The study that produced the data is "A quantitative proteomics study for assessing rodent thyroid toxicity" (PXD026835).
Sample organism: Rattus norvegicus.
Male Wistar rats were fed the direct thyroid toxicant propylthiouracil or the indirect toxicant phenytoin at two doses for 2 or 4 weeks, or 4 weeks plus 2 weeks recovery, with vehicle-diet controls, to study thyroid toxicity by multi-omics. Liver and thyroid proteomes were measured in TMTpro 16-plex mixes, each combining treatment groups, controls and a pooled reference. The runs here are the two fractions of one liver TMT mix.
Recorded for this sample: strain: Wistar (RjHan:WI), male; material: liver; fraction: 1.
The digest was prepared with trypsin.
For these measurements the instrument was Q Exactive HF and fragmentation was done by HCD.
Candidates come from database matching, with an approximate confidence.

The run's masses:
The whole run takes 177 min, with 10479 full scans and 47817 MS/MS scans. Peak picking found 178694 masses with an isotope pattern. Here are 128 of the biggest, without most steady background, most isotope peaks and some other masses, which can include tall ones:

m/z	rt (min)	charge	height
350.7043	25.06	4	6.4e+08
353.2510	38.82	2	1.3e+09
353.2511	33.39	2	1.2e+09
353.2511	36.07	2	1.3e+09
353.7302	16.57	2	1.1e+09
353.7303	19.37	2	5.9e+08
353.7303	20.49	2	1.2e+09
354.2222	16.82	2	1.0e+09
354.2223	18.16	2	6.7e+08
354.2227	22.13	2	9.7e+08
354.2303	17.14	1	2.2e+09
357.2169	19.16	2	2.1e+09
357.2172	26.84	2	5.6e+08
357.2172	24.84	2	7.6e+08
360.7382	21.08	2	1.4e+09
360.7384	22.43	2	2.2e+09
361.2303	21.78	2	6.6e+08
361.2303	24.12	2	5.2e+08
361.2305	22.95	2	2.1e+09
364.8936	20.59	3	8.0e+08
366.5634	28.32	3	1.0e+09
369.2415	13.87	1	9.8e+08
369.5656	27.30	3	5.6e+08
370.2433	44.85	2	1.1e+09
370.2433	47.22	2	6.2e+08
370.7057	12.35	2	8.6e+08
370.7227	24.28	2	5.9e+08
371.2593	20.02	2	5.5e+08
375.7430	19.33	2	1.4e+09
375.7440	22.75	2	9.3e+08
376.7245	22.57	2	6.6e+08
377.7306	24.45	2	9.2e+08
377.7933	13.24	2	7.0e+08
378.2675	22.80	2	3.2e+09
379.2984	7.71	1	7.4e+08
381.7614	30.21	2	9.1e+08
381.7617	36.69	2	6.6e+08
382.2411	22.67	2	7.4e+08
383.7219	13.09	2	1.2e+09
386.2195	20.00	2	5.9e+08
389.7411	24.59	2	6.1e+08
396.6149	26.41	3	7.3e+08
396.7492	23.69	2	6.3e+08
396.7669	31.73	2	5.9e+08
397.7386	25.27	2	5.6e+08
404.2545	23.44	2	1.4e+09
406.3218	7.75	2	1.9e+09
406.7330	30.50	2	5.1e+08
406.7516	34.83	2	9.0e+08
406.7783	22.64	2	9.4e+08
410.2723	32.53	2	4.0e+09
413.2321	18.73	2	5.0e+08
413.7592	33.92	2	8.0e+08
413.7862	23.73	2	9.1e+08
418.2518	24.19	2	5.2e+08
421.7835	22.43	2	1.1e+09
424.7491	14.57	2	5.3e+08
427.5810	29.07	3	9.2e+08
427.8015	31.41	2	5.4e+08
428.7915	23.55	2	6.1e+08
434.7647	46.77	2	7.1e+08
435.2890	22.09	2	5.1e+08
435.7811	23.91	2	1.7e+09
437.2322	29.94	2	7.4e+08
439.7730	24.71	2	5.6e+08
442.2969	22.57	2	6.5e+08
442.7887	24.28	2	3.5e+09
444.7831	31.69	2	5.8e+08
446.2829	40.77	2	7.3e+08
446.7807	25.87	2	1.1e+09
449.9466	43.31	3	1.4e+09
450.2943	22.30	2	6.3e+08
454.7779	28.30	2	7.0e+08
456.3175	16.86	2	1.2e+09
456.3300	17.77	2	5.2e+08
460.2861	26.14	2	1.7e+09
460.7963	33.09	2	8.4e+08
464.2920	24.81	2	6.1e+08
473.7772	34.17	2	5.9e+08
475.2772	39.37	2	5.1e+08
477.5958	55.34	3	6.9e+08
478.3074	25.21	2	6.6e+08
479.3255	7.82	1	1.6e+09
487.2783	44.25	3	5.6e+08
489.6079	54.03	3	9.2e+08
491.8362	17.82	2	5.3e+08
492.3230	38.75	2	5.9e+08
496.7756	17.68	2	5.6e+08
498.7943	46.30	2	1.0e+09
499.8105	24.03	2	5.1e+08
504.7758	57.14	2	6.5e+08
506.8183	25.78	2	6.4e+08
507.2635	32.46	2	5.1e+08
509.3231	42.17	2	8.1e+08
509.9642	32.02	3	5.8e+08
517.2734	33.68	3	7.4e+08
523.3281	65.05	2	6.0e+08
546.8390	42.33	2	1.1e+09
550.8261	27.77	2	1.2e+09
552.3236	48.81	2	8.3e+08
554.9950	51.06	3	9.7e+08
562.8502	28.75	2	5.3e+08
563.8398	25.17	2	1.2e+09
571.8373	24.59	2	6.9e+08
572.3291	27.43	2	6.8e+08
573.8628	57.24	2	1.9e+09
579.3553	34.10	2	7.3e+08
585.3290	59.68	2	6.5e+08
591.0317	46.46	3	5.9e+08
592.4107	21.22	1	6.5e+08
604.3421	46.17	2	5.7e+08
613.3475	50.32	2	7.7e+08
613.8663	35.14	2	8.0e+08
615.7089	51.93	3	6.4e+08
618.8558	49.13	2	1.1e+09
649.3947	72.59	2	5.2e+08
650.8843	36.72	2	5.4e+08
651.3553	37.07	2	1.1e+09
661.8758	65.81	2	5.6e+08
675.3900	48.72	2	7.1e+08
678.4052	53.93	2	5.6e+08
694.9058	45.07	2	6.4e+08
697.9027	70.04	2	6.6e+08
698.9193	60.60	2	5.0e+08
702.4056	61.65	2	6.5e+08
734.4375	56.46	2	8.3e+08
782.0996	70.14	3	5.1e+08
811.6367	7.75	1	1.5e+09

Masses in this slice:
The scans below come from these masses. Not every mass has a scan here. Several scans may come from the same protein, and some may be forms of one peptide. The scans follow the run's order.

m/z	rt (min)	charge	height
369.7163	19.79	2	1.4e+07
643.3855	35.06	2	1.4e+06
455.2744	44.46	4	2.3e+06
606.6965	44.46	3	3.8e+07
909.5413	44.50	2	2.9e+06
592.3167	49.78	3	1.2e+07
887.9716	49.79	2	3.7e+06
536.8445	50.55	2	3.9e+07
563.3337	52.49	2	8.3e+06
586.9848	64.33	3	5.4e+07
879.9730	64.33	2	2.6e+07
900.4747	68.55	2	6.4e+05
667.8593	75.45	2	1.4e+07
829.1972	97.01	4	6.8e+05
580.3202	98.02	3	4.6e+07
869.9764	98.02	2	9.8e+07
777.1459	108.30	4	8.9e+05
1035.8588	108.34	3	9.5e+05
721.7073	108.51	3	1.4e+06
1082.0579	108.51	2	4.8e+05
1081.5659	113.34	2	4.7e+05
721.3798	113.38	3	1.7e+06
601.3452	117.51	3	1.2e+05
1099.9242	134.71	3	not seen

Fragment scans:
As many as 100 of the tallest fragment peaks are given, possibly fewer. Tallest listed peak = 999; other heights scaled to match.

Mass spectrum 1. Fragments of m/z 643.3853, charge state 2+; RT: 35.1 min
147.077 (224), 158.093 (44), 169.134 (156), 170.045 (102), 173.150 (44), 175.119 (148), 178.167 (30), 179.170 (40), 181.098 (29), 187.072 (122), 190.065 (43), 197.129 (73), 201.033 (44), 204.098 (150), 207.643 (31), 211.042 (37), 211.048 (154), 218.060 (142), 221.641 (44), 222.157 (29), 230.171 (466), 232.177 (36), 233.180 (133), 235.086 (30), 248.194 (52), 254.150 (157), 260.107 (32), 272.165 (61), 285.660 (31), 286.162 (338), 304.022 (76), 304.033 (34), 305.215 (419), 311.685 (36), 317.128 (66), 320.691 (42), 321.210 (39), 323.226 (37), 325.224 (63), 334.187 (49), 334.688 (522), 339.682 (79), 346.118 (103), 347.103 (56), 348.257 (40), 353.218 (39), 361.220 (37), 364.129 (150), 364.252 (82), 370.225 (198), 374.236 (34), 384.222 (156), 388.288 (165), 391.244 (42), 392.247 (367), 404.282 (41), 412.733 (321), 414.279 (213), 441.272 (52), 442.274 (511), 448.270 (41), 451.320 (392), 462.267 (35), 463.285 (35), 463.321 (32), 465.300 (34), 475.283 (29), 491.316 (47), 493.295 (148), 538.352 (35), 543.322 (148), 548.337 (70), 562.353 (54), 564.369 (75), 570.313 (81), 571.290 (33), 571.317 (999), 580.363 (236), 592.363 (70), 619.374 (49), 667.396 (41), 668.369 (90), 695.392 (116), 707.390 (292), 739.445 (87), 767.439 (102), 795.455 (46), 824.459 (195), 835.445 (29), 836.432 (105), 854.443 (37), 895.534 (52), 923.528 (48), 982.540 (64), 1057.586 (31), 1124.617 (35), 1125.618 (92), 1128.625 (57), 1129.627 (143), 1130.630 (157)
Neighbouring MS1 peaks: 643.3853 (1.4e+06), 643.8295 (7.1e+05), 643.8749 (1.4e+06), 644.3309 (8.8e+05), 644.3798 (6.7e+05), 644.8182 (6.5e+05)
Peak identities:
451.320,y1+
580.363,y2+
667.396,y3+
795.455,y5+
392.247,b1+
491.316,b2+
548.337,b3+
619.374,b4+
835.445,b6+
562.353,y2-H2O+
364.252,a1+
463.321,a2+
305.215,whole tag
Peptide call: [+304.2071]-SVGASEK[+304.2071]
Certainty: likely, 75%
Other possibilities: other (unlikely, 25%)

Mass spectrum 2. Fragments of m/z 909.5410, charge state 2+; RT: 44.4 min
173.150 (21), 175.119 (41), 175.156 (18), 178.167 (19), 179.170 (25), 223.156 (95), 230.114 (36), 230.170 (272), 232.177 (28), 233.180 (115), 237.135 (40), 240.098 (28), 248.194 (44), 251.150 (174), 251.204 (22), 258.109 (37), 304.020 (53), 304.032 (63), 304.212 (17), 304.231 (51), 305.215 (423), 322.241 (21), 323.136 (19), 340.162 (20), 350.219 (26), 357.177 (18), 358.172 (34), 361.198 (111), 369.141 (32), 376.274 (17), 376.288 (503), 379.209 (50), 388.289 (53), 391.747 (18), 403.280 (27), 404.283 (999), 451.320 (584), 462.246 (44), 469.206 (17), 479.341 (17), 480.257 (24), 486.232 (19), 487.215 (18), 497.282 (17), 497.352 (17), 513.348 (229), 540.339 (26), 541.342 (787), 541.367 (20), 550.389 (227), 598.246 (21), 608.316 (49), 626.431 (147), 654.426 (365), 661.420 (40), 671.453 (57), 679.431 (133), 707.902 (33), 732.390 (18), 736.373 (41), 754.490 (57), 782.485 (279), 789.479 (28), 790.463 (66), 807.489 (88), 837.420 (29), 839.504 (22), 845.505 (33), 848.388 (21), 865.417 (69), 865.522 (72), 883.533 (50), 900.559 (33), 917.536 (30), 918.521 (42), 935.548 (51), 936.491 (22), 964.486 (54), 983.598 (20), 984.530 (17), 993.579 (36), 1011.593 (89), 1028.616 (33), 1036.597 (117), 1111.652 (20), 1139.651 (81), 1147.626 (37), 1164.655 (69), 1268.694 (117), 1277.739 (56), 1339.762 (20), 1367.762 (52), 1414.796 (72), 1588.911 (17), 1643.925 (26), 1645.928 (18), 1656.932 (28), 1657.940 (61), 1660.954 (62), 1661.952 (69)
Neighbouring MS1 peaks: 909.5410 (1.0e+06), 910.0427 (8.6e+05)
Peak identities:
451.320,y1+
550.389,y2+
679.431,y3+
807.489,y4+
935.548,y5+
1036.597,y6+
1164.655,y7+
1277.739,y8+
1414.796,y9+
707.902,y9++
404.283,b1+
541.342,b2+
654.426,b3+
782.485,b4+
883.533,b5+
1011.593,b6+
1139.651,b7+
1268.694,b8+
1367.762,b9+
661.420,y3-H2O+
789.479,y4-H2O+
790.463,y4-NH3+
917.536,y5-H2O+
918.521,y5-NH3+
1147.626,y7-NH3+
865.522,b5-H2O+
993.579,b6-H2O+
376.288,a1+
513.348,a2+
626.431,a3+
754.490,a4+
983.598,a6+
1111.652,a7+
1339.762,a9+
223.156,int HL-CO
230.114,int QT
240.098,int QE-H2O
251.150,int HL
258.109,int QE
340.162,int QTQ-H2O
357.177,int QEV
358.172,int QTQ
379.209,int HLQ
480.257,int HLQT
486.232,int QTQQ
487.215,int TQQE
305.215,whole tag
Peptide call: [+304.2071]-VHLQTQQEVK[+304.2071]
Certainty: confident, 99%

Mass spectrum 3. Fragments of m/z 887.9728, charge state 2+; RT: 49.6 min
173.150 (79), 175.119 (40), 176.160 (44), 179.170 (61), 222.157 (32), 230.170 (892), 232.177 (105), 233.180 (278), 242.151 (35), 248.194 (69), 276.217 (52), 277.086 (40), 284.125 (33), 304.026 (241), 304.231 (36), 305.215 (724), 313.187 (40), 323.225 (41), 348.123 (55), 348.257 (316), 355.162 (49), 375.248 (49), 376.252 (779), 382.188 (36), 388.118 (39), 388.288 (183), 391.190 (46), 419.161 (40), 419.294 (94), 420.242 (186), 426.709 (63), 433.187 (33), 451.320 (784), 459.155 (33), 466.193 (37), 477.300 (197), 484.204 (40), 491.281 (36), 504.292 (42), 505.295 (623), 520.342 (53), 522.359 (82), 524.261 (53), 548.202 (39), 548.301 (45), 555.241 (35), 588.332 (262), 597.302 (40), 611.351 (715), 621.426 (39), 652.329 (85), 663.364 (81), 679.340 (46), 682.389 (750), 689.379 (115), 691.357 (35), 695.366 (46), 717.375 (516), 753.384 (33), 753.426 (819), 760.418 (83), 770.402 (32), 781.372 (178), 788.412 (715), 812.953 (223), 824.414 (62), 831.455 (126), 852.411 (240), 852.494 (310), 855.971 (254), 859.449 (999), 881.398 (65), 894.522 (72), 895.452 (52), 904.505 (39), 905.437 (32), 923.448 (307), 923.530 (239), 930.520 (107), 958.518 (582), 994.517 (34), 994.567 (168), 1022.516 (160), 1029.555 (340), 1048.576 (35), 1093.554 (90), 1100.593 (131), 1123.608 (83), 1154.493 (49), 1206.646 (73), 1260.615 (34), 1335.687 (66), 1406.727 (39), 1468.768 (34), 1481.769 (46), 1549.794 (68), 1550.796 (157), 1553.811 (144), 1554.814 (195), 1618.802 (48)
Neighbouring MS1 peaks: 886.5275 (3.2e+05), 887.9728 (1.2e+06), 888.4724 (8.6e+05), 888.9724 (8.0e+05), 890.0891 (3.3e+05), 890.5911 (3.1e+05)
Peak identities:
451.320,y1+
611.351,y2+
682.389,y3+
753.426,y4+
852.494,y5+
923.530,y6+
994.567,y7+
1123.608,y8+
376.252,b1+
505.295,b2+
652.329,b3+
781.372,b4+
852.411,b5+
923.448,b6+
1022.516,b7+
1093.554,b8+
1206.646,y9-CH4SO+
1335.687,y10-CH4SO+
588.332,b3-CH4SO+
717.375,b4-CH4SO+
788.412,b5-CH4SO+
859.449,b6-CH4SO+
905.437,b6-H2O+
958.518,b7-CH4SO+
1029.555,b8-CH4SO+
1100.593,b9-CH4SO+
1260.615,b10-CH4SO+
348.257,a1+
477.300,a2+
824.414,a5+
895.452,a6+
994.517,a7+
855.971,precursor-CH4SO++
242.151,int AAV
313.187,int AAVA
348.123,int M[+15.9949]EA
419.161,int M[+15.9949]EAA
305.215,whole tag
Peptide call: [+304.2071]-AEM[+15.9949]EAAVAAC[+57.0215]K[+304.2071]
Certainty: confident, 99%

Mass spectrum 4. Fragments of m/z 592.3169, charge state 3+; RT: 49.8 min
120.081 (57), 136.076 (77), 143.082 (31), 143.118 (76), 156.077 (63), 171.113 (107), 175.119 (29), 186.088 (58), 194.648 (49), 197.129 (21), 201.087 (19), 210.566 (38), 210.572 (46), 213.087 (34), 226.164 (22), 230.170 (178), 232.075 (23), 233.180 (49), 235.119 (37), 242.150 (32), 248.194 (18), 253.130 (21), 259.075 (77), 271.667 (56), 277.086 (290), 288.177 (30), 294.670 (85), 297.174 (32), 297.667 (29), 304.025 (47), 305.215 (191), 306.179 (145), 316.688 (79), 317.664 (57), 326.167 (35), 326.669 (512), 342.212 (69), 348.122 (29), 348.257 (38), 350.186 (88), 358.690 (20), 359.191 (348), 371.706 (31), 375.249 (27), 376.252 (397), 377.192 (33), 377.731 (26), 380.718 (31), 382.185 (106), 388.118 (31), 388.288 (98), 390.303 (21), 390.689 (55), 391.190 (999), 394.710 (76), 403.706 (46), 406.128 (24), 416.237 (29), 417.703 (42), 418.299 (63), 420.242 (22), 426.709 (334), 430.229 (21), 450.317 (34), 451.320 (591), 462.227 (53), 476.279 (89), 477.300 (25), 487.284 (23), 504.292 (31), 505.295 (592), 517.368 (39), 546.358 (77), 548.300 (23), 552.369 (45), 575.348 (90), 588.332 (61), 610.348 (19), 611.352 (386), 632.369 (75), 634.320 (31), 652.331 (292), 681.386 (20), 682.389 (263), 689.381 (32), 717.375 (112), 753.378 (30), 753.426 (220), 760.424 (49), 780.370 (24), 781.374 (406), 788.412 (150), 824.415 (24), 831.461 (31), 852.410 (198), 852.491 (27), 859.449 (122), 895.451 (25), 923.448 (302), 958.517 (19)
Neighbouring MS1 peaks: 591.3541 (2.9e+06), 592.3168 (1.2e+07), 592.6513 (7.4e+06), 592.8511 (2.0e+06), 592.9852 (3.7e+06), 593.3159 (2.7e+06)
Same neutral mass as scan 3, at another charge and at about the same time. The peaks in common include that scan's b4+, b5+, b6+, y1+, y2+, y3+, y4+ and y5+.
Peak identities:
451.320,y1+
226.164,y1++
611.352,y2+
306.179,y2++
682.389,y3+
753.426,y4+
852.491,y5+
376.252,b1+
505.295,b2+
652.331,b3+
781.374,b4+
852.410,b5+
923.448,b6+
297.667,y2-NH3++
487.284,b2-H2O+
588.332,b3-CH4SO+
634.320,b3-H2O+
717.375,b4-CH4SO+
788.412,b5-CH4SO+
859.449,b6-CH4SO+
958.517,b7-CH4SO+
348.257,a1+
477.300,a2+
753.378,a4+
824.415,a5+
895.451,a6+
242.150,int AAV
348.122,int M[+15.9949]EA
388.118,int EM[+15.9949]E-H2O
406.128,int EM[+15.9949]E
305.215,whole tag
Peptide call: [+304.2071]-AEM[+15.9949]EAAVAAC[+57.0215]K[+304.2071]
Certainty: confident, 99%

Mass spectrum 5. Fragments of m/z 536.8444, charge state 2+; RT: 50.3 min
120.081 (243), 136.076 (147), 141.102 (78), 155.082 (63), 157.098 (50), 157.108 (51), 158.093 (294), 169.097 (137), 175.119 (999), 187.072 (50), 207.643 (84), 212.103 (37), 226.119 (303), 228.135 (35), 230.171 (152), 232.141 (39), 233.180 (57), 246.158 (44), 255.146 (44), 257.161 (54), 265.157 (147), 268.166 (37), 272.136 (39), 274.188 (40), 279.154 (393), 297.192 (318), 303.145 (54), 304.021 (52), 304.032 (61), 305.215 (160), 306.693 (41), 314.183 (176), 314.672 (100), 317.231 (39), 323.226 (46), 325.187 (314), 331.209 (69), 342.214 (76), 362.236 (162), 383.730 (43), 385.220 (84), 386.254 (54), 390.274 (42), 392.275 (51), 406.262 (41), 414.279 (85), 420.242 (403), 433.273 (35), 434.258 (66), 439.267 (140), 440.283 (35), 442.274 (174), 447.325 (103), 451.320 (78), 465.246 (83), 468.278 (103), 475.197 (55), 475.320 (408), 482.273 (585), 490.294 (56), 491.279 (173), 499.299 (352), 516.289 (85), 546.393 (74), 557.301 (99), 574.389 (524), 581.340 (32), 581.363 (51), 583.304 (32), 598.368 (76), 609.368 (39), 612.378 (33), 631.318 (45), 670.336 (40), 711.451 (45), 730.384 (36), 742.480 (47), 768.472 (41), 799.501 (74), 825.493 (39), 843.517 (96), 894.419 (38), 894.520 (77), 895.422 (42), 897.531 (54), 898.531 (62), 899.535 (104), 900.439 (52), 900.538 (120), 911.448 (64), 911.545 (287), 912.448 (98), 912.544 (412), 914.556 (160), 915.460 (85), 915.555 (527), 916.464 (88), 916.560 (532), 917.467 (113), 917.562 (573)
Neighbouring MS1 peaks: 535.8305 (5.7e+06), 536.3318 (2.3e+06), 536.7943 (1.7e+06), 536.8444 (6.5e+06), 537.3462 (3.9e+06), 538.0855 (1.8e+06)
Peak identities:
175.119,y1+
274.188,y2+
331.209,y3+
499.299,y5+
598.368,y6+
711.451,y7+
362.236,b1+
475.320,b2+
574.389,b3+
742.480,b5+
799.501,b6+
157.108,y1-H2O+
158.093,y1-NH3+
257.161,y2-NH3+
314.183,y3-NH3+
385.220,y4-NH3+
482.273,y5-NH3+
581.340,y6-NH3+
447.325,a2+
546.393,a3+
226.119,int PAG
228.135,int AGV
268.166,int VPA
325.187,int VPAG
305.215,whole tag
Peptide call: [+304.2071]-GLVPAGVR
Certainty: confident, 99%

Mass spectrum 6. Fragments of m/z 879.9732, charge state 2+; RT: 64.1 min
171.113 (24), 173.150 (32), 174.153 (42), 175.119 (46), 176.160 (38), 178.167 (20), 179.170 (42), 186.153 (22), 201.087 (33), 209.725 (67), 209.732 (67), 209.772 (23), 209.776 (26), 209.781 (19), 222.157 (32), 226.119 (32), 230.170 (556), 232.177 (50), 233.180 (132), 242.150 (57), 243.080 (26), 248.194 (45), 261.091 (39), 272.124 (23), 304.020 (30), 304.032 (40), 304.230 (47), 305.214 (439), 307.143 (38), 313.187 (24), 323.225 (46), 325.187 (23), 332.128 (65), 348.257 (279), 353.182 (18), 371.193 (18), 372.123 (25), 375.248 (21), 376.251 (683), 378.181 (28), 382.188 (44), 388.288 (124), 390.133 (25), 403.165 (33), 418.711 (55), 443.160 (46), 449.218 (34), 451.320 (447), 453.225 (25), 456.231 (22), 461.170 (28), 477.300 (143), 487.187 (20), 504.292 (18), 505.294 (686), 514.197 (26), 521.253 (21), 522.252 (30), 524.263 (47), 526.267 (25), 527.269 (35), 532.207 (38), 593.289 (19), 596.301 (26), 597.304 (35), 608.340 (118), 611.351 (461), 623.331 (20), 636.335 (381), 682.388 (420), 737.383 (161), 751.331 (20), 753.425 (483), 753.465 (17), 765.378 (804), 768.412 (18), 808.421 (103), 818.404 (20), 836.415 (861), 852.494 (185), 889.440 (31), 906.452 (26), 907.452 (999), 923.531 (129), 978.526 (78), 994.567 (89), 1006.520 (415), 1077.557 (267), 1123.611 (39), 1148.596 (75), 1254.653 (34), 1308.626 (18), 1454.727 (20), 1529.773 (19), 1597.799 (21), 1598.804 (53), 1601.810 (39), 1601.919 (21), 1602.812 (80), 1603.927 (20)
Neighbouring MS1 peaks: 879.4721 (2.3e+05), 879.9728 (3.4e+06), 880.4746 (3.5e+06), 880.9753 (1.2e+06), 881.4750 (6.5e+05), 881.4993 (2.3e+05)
Against scan 4, the neutral mass is about 16.00 Da lighter. Recurring here: scan 4's b1+, b2+, y1+, y2+, y3+, y4+ and y5+. Shifted by that mass: that scan's b3+ to 636.335, b4+ to 765.378, b5+ to 836.415, b6+ to 907.452.
Peak identities:
451.320,y1+
611.351,y2+
682.388,y3+
753.425,y4+
852.494,y5+
923.531,y6+
994.567,y7+
1123.611,y8+
1254.653,y9+
376.251,b1+
505.294,b2+
636.335,b3+
765.378,b4+
836.415,b5+
907.452,b6+
1006.520,b7+
1077.557,b8+
1148.596,b9+
1308.626,b10+
818.404,b5-H2O+
889.440,b6-H2O+
348.257,a1+
477.300,a2+
608.340,a3+
737.383,a4+
808.421,a5+
978.526,a7+
171.113,int AV
201.087,int EA
242.150,int AAV
243.080,int EM-H2O
261.091,int EM
272.124,int EAA
313.187,int AAVA
332.128,int MEA
371.193,int EAAV
372.123,int EME-H2O
390.133,int EME
403.165,int MEAA
461.170,int EMEA
305.214,whole tag
Peptide call: [+304.2071]-AEMEAAVAAC[+57.0215]K[+304.2071]
Certainty: confident, 99%

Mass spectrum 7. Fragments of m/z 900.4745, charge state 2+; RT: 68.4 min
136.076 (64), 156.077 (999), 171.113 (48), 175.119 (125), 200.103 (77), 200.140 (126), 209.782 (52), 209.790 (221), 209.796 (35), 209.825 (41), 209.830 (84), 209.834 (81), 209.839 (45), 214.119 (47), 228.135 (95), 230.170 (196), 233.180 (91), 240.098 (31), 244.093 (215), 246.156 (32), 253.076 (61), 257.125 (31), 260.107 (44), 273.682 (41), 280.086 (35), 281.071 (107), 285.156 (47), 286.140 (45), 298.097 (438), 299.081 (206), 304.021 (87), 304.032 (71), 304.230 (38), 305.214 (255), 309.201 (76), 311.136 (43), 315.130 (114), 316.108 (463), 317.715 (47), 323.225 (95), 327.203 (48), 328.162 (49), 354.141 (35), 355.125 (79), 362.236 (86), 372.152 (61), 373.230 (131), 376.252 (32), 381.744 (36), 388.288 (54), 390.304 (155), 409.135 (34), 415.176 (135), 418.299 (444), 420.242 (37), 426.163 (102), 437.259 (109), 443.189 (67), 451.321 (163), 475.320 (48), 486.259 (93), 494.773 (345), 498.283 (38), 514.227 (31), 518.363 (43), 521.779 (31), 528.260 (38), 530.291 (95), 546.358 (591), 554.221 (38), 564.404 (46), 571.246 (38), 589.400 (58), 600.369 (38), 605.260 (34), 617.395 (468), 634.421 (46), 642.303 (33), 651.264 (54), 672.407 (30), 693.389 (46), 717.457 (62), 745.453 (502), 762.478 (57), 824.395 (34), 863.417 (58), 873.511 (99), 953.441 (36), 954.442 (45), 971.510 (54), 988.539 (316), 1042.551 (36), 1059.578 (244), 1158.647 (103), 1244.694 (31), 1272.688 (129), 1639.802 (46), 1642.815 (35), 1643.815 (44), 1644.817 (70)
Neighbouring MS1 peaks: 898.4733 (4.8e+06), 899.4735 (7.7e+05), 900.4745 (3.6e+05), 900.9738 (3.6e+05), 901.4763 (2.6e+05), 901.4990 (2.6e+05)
Peak identities:
156.077,y1+
316.108,y2+
415.176,y3+
528.260,y4+
642.303,y5+
418.299,b1+
546.358,b2+
617.395,b3+
745.453,b4+
873.511,b5+
988.539,b6+
1059.578,b7+
1158.647,b8+
1272.688,b9+
298.097,y2-H2O+
600.369,b3-NH3+
971.510,b6-NH3+
1042.551,b7-NH3+
390.304,a1+
518.363,a2+
589.400,a3+
717.457,a4+
1244.694,a9+
171.113,int AV
200.103,int QA
200.140,int NI-CO
214.119,int VN
228.135,int NI
244.093,int QD
257.125,int QQ
260.107,int VC[+57.0215]
285.156,int AVN
286.140,int DAV
315.130,int QDA
327.203,int VNI
328.162,int QAQ
372.152,int QQD
443.189,int AQQD
305.214,whole tag
Peptide call: [+304.2071]-LQAQQDAVNIVC[+57.0215]H
Certainty: confident, 99%

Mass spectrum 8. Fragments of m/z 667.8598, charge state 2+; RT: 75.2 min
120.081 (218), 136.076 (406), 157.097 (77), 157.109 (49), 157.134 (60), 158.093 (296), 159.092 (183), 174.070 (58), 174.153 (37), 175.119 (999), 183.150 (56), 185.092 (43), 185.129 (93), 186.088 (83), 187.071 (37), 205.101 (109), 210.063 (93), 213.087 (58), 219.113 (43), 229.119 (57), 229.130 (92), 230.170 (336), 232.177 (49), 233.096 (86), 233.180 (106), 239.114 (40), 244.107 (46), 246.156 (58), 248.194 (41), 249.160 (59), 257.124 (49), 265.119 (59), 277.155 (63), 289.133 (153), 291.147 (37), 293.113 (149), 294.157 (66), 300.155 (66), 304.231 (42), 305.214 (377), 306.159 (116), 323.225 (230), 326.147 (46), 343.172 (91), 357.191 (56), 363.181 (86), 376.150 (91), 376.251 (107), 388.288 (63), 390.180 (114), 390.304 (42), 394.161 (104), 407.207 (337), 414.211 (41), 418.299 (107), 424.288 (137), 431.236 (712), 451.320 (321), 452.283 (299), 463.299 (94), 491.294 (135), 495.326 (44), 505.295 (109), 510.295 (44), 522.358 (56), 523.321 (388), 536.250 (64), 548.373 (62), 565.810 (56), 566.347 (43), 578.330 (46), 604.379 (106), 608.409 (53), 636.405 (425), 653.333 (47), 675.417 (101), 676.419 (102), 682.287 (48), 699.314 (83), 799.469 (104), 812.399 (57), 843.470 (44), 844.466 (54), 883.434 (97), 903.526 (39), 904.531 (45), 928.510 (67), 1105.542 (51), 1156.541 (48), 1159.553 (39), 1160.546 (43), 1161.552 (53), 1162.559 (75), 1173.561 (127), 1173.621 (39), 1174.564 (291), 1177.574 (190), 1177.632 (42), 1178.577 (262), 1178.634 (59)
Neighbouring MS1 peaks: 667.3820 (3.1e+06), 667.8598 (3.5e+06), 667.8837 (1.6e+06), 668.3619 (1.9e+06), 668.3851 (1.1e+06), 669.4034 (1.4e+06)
Peak identities:
175.119,y1+
306.159,y2+
407.207,y3+
536.250,y4+
699.314,y5+
812.399,y6+
883.434,y7+
452.283,b1+
523.321,b2+
636.405,b3+
799.469,b4+
928.510,b5+
157.109,y1-H2O+
158.093,y1-NH3+
289.133,y2-NH3+
390.180,y3-NH3+
682.287,y5-NH3+
424.288,a1+
495.326,a2+
608.409,a3+
376.150,int YET-H2O
394.161,int YET
120.081,F immonium
136.076,Y immonium
305.214,whole tag
Peptide call: [+304.2071]-FAIYETMR
Certainty: confident, 99%

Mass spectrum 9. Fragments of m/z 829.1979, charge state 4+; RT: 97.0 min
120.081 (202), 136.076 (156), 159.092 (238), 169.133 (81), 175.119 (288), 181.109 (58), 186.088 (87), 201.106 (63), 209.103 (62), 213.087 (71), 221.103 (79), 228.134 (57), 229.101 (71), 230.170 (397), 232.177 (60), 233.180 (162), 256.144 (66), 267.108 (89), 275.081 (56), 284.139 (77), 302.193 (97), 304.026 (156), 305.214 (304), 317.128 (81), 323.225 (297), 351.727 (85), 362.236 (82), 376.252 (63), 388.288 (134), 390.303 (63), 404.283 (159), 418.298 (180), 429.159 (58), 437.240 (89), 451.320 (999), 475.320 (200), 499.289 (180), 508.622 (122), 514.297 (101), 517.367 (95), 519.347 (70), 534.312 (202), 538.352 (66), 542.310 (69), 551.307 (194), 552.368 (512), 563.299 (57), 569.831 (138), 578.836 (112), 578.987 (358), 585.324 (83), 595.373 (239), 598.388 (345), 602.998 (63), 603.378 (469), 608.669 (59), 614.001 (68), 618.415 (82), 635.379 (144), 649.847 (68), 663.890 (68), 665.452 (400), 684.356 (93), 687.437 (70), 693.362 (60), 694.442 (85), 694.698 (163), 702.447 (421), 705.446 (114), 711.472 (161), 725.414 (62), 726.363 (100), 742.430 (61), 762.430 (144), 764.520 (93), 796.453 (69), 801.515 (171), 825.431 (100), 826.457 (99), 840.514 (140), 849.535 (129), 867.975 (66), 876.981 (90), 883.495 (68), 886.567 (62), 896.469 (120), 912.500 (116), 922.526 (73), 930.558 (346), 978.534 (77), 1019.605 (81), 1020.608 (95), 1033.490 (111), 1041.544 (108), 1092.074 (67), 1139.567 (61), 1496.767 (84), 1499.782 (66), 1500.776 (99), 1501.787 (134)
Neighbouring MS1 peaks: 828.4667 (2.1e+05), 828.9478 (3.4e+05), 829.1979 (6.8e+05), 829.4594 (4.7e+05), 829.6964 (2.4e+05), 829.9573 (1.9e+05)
Peak identities:
451.320,y1+
552.368,y2+
665.452,y3+
849.535,y5+
362.236,b1+
475.320,b2+
603.378,b3+
702.447,b4+
801.515,b5+
930.558,b6+
534.312,b7++
569.831,b8++
649.847,b9++
693.362,b10++
684.356,b10-H2O++
305.214,whole tag
Peptide call: [+304.2071]-GLQVVEHAC[+57.0215]SVTSLMLGETM[+15.9949]PSITK[+304.2071] picked at isotope +1
Certainty: possible, 60%
Other possibilities: [+304.2071]-GLQVVEHAC[+57.0215]SVTSLM[+15.9949]LGETMPSITK[+304.2071] picked at isotope +1 (possible, 40%)

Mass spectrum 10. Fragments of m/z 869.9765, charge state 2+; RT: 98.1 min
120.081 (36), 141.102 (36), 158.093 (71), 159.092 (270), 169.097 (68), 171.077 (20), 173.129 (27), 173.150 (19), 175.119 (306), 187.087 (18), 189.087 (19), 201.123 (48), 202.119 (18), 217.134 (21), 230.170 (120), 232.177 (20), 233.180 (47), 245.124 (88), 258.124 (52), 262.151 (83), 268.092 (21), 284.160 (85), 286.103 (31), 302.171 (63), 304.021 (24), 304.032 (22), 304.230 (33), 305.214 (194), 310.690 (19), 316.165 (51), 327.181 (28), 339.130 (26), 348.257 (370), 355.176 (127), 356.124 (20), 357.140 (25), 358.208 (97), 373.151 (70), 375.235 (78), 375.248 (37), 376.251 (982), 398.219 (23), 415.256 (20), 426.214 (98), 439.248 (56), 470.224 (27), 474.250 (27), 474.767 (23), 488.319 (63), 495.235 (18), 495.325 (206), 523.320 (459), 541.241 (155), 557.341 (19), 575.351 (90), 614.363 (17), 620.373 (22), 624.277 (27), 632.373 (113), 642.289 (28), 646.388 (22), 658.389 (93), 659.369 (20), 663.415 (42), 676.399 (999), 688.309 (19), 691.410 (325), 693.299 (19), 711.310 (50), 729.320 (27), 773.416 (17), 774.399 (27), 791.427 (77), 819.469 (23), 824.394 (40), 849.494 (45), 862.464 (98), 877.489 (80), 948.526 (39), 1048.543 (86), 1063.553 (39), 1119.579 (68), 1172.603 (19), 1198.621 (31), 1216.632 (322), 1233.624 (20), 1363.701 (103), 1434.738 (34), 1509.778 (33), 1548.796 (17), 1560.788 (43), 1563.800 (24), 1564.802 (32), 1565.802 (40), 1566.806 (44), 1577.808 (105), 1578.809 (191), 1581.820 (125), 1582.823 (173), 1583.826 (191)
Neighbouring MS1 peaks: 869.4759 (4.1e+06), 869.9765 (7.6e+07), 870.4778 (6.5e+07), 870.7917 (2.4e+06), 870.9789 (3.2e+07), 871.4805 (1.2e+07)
Peak identities:
175.119,y1+
262.151,y2+
375.235,y3+
488.319,y4+
575.351,y5+
676.399,y6+
791.427,y7+
862.464,y8+
1048.543,y9+
1119.579,y10+
1216.632,y11+
1363.701,y12+
376.251,b1+
523.320,b2+
620.373,b3+
691.410,b4+
877.489,b5+
948.526,b6+
1063.553,b7+
158.093,y1-NH3+
245.124,y2-NH3+
358.208,y3-NH3+
557.341,y5-H2O+
658.389,y6-H2O+
659.369,y6-NH3+
773.416,y7-H2O+
774.399,y7-NH3+
1198.621,y11-H2O+
1233.624,b9-H2O+
348.257,a1+
495.325,a2+
663.415,a4+
849.494,a5+
141.102,int PA-CO
169.097,int PA
171.077,int TS-H2O
173.129,int SI-CO
189.087,int TS
201.123,int SI
258.124,int AW
284.160,int TSI-H2O
302.171,int TSI
316.165,int FPA
355.176,int PAW
373.151,int WAD
415.256,int TSIL
426.214,int PAWA
541.241,int PAWAD
642.289,int PAWADT
120.081,F immonium
159.092,W immonium
305.214,whole tag
Peptide call: [+304.2071]-AFPAWADTSILSR
Certainty: confident, 99%

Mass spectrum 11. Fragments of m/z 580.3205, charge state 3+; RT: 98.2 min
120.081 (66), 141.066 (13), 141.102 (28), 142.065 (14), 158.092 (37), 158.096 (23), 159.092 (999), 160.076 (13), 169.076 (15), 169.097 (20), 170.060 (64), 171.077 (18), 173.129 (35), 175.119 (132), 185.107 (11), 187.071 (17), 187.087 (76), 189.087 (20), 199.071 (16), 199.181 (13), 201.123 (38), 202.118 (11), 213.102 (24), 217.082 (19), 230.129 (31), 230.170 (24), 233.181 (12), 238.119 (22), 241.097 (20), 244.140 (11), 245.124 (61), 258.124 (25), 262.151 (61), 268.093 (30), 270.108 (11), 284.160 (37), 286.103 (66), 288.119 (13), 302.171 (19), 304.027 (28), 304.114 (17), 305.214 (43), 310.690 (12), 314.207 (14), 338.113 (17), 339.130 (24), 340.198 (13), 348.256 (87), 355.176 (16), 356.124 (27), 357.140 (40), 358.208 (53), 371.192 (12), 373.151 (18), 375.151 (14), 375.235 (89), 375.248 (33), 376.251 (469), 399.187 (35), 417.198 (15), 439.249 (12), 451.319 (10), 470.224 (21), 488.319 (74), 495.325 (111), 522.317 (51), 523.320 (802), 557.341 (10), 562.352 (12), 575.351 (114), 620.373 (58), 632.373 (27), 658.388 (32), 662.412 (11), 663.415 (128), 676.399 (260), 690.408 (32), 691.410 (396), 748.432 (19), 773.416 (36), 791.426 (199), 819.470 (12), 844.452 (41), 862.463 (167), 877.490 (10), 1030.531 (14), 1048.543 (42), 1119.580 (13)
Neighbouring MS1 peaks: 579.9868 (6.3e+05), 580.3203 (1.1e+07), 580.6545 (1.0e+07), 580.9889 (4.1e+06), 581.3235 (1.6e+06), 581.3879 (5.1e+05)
Same neutral mass as scan 10, in a different charge state and at about the same time. The peaks in common include scan 10's y3+, y4+, y5+, y6+, y7+, y8+, y9+ and y10+.
Peak identities:
175.119,y1+
262.151,y2+
375.235,y3+
488.319,y4+
575.351,y5+
676.399,y6+
791.426,y7+
862.463,y8+
1048.543,y9+
1119.580,y10+
376.251,b1+
523.320,b2+
620.373,b3+
691.410,b4+
877.490,b5+
158.092,y1-NH3+
244.140,y2-H2O+
245.124,y2-NH3+
358.208,y3-NH3+
557.341,y5-H2O+
658.388,y6-H2O+
773.416,y7-H2O+
844.452,y8-H2O+
1030.531,y9-H2O+
348.256,a1+
495.325,a2+
663.415,a4+
141.102,int PA-CO
169.097,int PA
171.077,int TS-H2O
173.129,int SI-CO
187.071,int AD
189.087,int TS
199.071,int DT-H2O
201.123,int SI
217.082,int DT
230.129,int AW-CO
258.124,int AW
270.108,int ADT-H2O
284.160,int TSI-H2O
286.103,int DTS-H2O
288.119,int ADT
302.171,int TSI
304.114,int DTS
314.207,int SIL
355.176,int PAW
373.151,int WAD
375.151,int ADTS
417.198,int DTSI
120.081,F immonium
159.092,W immonium
305.214,whole tag
Peptide call: [+304.2071]-AFPAWADTSILSR
Certainty: confident, 99%

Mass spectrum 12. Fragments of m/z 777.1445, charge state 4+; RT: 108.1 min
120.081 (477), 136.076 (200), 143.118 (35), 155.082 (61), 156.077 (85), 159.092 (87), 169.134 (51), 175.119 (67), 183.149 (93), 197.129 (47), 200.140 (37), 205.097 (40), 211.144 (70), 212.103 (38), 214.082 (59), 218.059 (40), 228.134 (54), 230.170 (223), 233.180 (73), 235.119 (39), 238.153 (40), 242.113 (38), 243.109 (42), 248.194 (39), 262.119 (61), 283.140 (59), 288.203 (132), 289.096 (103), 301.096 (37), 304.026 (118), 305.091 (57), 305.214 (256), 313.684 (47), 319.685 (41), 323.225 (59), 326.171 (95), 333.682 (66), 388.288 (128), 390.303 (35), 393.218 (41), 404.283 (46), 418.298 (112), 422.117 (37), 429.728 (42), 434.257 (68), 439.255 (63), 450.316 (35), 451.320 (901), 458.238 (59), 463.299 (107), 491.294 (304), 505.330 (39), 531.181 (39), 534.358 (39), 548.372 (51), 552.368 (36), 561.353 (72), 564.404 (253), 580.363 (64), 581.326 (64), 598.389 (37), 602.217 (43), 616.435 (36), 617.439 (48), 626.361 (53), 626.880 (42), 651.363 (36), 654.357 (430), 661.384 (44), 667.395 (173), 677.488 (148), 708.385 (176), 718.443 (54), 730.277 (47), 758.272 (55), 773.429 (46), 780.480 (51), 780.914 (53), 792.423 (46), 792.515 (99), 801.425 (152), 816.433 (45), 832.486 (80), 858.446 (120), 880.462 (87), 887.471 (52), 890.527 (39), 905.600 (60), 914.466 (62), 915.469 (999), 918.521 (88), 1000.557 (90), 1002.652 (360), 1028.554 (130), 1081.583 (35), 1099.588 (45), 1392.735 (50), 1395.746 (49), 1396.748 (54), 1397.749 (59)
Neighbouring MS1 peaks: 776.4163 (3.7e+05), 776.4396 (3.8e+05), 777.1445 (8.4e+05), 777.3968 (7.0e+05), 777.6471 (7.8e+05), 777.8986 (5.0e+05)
Peak identities:
451.320,y1+
564.404,y2+
677.488,y3+
792.515,y4+
905.600,y5+
1002.652,y6+
780.914,y10++
816.433,y11++
880.462,y13++
491.294,b1+
654.357,b2+
801.425,b3+
858.446,b4+
915.469,b5+
1028.554,b6+
1099.588,b7+
561.353,y7-H2O++
1081.583,b7-H2O+
463.299,a1+
626.361,a2+
773.429,a3+
887.471,a5+
1000.557,a6+
183.149,int PL-CO
205.097,int FG
211.144,int PL
218.059,int C[+57.0215]G
228.134,int GGL
235.119,int HP
262.119,int FGG
289.096,int C[+57.0215]GA
305.091,int SC[+57.0215]G
326.171,int PLD
422.117,int C[+57.0215]C[+57.0215]T
439.255,int PLDL
120.081,F immonium
136.076,Y immonium
159.092,W immonium
305.214,whole tag
Peptide call: [+304.2071]-WYFGGLASC[+57.0215]GAAC[+57.0215]C[+57.0215]THPLDLLK[+304.2071]
Certainty: confident, 99%

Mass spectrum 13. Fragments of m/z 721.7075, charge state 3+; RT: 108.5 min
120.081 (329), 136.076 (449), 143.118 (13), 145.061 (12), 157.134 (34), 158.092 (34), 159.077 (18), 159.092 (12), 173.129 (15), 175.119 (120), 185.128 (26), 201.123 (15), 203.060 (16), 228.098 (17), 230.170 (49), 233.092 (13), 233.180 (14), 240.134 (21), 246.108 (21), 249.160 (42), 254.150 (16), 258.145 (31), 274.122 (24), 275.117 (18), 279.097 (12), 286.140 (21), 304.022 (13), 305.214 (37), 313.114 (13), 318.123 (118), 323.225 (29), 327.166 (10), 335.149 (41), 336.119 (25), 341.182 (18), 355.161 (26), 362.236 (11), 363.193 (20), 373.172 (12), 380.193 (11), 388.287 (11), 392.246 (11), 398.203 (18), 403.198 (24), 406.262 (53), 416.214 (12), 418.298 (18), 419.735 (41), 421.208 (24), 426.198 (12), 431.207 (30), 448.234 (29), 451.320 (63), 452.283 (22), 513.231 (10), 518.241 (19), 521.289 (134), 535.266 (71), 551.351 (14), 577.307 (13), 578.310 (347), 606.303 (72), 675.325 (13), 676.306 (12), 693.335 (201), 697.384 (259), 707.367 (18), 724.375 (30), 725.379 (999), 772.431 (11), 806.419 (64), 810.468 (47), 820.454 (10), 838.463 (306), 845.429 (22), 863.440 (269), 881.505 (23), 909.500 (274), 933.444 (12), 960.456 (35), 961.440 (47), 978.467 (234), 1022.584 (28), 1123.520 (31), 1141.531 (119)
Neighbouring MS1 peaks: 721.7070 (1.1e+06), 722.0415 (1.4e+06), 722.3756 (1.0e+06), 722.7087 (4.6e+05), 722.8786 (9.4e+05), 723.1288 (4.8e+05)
Peak identities:
175.119,y1+
335.149,y2+
448.234,y3+
535.266,y4+
606.303,y5+
693.335,y6+
806.419,y7+
863.440,y8+
978.467,y9+
1141.531,y10+
406.262,b1+
521.289,b2+
578.310,b3+
725.379,b4+
838.463,b5+
909.500,b6+
1022.584,b7+
158.092,y1-NH3+
318.123,y2-NH3+
431.207,y3-NH3+
518.241,y4-NH3+
675.325,y6-H2O+
676.306,y6-NH3+
845.429,y8-H2O+
960.456,y9-H2O+
961.440,y9-NH3+
1123.520,y10-H2O+
707.367,b4-H2O+
820.454,b5-H2O+
697.384,a4+
810.468,a5+
881.505,a6+
157.134,int LA-CO
159.077,int SA
173.129,int LS-CO
185.128,int LA
201.123,int LS
228.098,int SAS-H2O
240.134,int GLS-H2O
246.108,int SAS
258.145,int GLS
274.122,int LC[+57.0215]
279.097,int YN[+0.9840]
286.140,int N[+0.9840]GL
336.119,int YN[+0.9840]G
373.172,int N[+0.9840]GLS
120.081,F immonium
136.076,Y immonium
305.214,whole tag
Peptide call: [+304.2071]-TDGFLALYN[+0.9840]GLSASLC[+57.0215]R
Certainty: confident, 99%

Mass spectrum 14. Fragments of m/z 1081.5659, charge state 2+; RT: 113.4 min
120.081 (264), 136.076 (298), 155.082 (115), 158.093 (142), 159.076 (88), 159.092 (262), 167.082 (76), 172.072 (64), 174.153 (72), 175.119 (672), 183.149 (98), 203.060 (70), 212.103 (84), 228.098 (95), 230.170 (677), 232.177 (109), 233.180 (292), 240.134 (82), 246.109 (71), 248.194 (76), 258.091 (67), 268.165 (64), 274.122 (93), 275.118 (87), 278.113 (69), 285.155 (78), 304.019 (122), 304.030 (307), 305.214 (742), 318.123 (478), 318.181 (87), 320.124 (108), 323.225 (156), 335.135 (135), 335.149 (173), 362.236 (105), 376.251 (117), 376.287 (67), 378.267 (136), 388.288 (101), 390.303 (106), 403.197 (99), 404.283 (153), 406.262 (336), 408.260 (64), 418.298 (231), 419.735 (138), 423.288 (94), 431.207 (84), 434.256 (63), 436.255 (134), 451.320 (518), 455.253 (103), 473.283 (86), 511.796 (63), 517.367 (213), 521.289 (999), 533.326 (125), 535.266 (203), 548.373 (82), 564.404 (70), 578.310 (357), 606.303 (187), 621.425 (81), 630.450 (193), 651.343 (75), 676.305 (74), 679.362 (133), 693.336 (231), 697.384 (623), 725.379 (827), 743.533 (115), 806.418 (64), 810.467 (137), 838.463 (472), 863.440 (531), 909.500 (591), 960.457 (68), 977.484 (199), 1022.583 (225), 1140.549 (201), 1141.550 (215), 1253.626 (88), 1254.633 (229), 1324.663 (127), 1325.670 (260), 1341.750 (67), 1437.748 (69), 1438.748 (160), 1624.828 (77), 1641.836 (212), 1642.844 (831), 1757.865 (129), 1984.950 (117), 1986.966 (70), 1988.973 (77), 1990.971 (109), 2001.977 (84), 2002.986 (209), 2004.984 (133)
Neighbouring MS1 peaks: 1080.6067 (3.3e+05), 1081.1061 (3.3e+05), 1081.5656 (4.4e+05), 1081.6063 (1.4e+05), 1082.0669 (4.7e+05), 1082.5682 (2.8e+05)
Compared with scan 13, the neutral mass is about 0.98 Da lighter. Recurring here: that scan's b7+, y1+, y2+, y4+, y5+, y6+, y7+ and y8+. Shifted by that mass: that scan's y9+ to 977.484, y10+ to 1140.549.
Peak identities:
175.119,y1+
335.149,y2+
535.266,y4+
606.303,y5+
693.336,y6+
806.418,y7+
863.440,y8+
977.484,y9+
1140.549,y10+
1253.626,y11+
1324.663,y12+
1437.748,y13+
1641.836,y15+
406.262,b1+
521.289,b2+
578.310,b3+
725.379,b4+
838.463,b5+
909.500,b6+
1022.583,b7+
158.093,y1-NH3+
318.123,y2-NH3+
431.207,y3-NH3+
676.305,y6-NH3+
960.457,y9-NH3+
1624.828,y15-NH3+
378.267,a1+
697.384,a4+
810.467,a5+
159.076,int SA
172.072,int NG
228.098,int SAS-H2O
246.109,int SAS
274.122,int LC[+57.0215]
278.113,int YN
285.155,int NGL
318.181,int GFL
320.124,int DGF
335.135,int YNG
120.081,F immonium
136.076,Y immonium
305.214,whole tag
1141.550,y10+ isotope
Peptide call: [+304.2071]-TDGFLALYNGLSASLC[+57.0215]R
Certainty: confident, 99%

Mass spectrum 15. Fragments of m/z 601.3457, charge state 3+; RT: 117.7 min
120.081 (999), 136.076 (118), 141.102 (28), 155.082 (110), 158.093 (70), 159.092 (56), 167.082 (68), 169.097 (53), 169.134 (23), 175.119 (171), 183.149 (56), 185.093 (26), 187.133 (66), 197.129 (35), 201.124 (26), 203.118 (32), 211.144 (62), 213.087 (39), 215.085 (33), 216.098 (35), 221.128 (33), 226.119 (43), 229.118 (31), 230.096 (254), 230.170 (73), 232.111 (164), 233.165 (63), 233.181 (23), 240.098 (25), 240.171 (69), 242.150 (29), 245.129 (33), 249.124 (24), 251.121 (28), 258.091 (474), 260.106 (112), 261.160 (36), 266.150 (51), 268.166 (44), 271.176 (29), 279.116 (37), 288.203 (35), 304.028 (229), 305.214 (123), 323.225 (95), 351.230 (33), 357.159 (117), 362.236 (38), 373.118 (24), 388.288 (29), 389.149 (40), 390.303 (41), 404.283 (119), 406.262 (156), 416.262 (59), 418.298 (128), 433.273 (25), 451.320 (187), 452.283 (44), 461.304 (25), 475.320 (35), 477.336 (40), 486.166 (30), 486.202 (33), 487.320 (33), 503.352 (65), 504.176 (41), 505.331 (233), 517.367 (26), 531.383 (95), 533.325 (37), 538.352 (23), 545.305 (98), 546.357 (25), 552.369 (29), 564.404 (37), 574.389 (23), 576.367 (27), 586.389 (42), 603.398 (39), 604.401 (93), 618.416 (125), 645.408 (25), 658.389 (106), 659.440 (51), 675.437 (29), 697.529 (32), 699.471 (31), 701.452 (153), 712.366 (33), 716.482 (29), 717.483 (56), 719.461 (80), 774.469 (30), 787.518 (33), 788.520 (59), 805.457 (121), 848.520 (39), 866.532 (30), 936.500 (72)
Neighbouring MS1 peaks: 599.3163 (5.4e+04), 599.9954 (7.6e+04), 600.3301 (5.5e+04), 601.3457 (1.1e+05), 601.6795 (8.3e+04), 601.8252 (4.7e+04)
Peak identities:
175.119,y1+
288.203,y2+
416.262,y3+
545.305,y4+
658.389,y5+
805.457,y6+
936.500,y7+
406.262,b1+
505.331,b2+
618.416,b3+
719.461,b4+
866.532,b5+
158.093,y1-NH3+
271.176,y2-NH3+
487.320,b2-H2O+
701.452,b4-H2O+
848.520,b5-H2O+
477.336,a2+
120.081,F immonium
305.214,whole tag
Peptide call: [+304.2071]-TVLTFMFLEQLR
Certainty: confident, 99%

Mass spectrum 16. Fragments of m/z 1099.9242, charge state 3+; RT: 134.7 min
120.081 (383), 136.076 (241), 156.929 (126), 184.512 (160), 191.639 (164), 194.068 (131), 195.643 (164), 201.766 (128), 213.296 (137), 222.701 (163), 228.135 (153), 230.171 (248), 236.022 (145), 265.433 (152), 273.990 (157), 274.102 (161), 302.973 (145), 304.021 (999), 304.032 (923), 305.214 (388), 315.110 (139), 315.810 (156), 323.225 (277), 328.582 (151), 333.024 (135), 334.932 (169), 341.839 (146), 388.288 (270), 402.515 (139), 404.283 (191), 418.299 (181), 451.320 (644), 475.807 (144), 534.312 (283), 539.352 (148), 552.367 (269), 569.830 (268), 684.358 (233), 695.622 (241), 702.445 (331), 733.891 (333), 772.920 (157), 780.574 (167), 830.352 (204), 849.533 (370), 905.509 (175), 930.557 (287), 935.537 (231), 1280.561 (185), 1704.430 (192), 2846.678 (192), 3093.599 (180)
Peak identities:
451.320,y1+
552.367,y2+
849.533,y5+
702.445,b4+
930.557,b6+
534.312,b7++
569.830,b8++
684.358,b10-H2O++
733.891,b11-H2O++
305.214,whole tag
Peptide call: [+304.2071]-GLQVVEHAC[+57.0215]SVTSLMLGETMPSITK[+304.2071] picked at isotope +1
Certainty: probable, 90%

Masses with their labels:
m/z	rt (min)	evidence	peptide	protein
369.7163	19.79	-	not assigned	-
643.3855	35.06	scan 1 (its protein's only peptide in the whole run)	[+304.2071]-SVGASEK[+304.2071] (uncertain)	Tap1, if the peptide is right (rests on one peptide)
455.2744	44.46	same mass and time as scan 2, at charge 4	[+304.2071]-VHLQTQQEVK[+304.2071]	Slc25a10
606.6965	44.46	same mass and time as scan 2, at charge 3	[+304.2071]-VHLQTQQEVK[+304.2071]	Slc25a10
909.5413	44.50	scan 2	[+304.2071]-VHLQTQQEVK[+304.2071]	Slc25a10
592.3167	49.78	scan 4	[+304.2071]-AEM[+15.9949]EAAVAAC[+57.0215]K[+304.2071]	Aldh6a1
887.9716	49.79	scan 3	[+304.2071]-AEM[+15.9949]EAAVAAC[+57.0215]K[+304.2071]	Aldh6a1
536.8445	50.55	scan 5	[+304.2071]-GLVPAGVR	Slc25a10
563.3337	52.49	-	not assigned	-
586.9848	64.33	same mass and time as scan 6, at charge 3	[+304.2071]-AEMEAAVAAC[+57.0215]K[+304.2071]	Aldh6a1
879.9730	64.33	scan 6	[+304.2071]-AEMEAAVAAC[+57.0215]K[+304.2071]	Aldh6a1
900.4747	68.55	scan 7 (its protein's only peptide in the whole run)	[+304.2071]-LQAQQDAVNIVC[+57.0215]H	Psmd4 (rests on one peptide)
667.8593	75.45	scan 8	[+304.2071]-FAIYETMR	Slc25a10
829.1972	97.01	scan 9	[+304.2071]-GLQVVEHAC[+57.0215]SVTSLMLGETM[+15.9949]PSITK[+304.2071] picked at isotope +1 (site uncertain)	Aldh6a1
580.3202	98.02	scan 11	[+304.2071]-AFPAWADTSILSR	Aldh6a1
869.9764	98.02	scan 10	[+304.2071]-AFPAWADTSILSR	Aldh6a1
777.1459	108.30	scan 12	[+304.2071]-WYFGGLASC[+57.0215]GAAC[+57.0215]C[+57.0215]THPLDLLK[+304.2071]	Slc25a10
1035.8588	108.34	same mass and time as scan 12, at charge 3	[+304.2071]-WYFGGLASC[+57.0215]GAAC[+57.0215]C[+57.0215]THPLDLLK[+304.2071]	Slc25a10
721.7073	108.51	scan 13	[+304.2071]-TDGFLALYN[+0.9840]GLSASLC[+57.0215]R	Slc25a10
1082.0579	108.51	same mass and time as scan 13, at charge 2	[+304.2071]-TDGFLALYN[+0.9840]GLSASLC[+57.0215]R	Slc25a10
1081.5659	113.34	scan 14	[+304.2071]-TDGFLALYNGLSASLC[+57.0215]R	Slc25a10
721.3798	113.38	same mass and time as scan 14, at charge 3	[+304.2071]-TDGFLALYNGLSASLC[+57.0215]R	Slc25a10
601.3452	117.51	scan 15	[+304.2071]-TVLTFMFLEQLR	Slc25a10
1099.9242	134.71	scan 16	[+304.2071]-GLQVVEHAC[+57.0215]SVTSLMLGETMPSITK[+304.2071] picked at isotope +1	Aldh6a1

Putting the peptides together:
- Scans 2, 5, 8, 12, 13, 14 and 15: 6 peptides of Mitochondrial dicarboxylate carrier (Slc25a10, O89035). These scans cover residues 9-40, 53-69, 78-85, 254-261 and 266-277 of its 286 residues.
- Scans 3, 4, 6, 9, 10, 11 and 16: 3 peptides of Methylmalonate-semialdehyde/malonate-semialdehyde dehydrogenase [acylating], mitochondrial (Aldh6a1, Q02253). These scans cover residues 77-87, 89-101 and 141-165 of its 535 residues.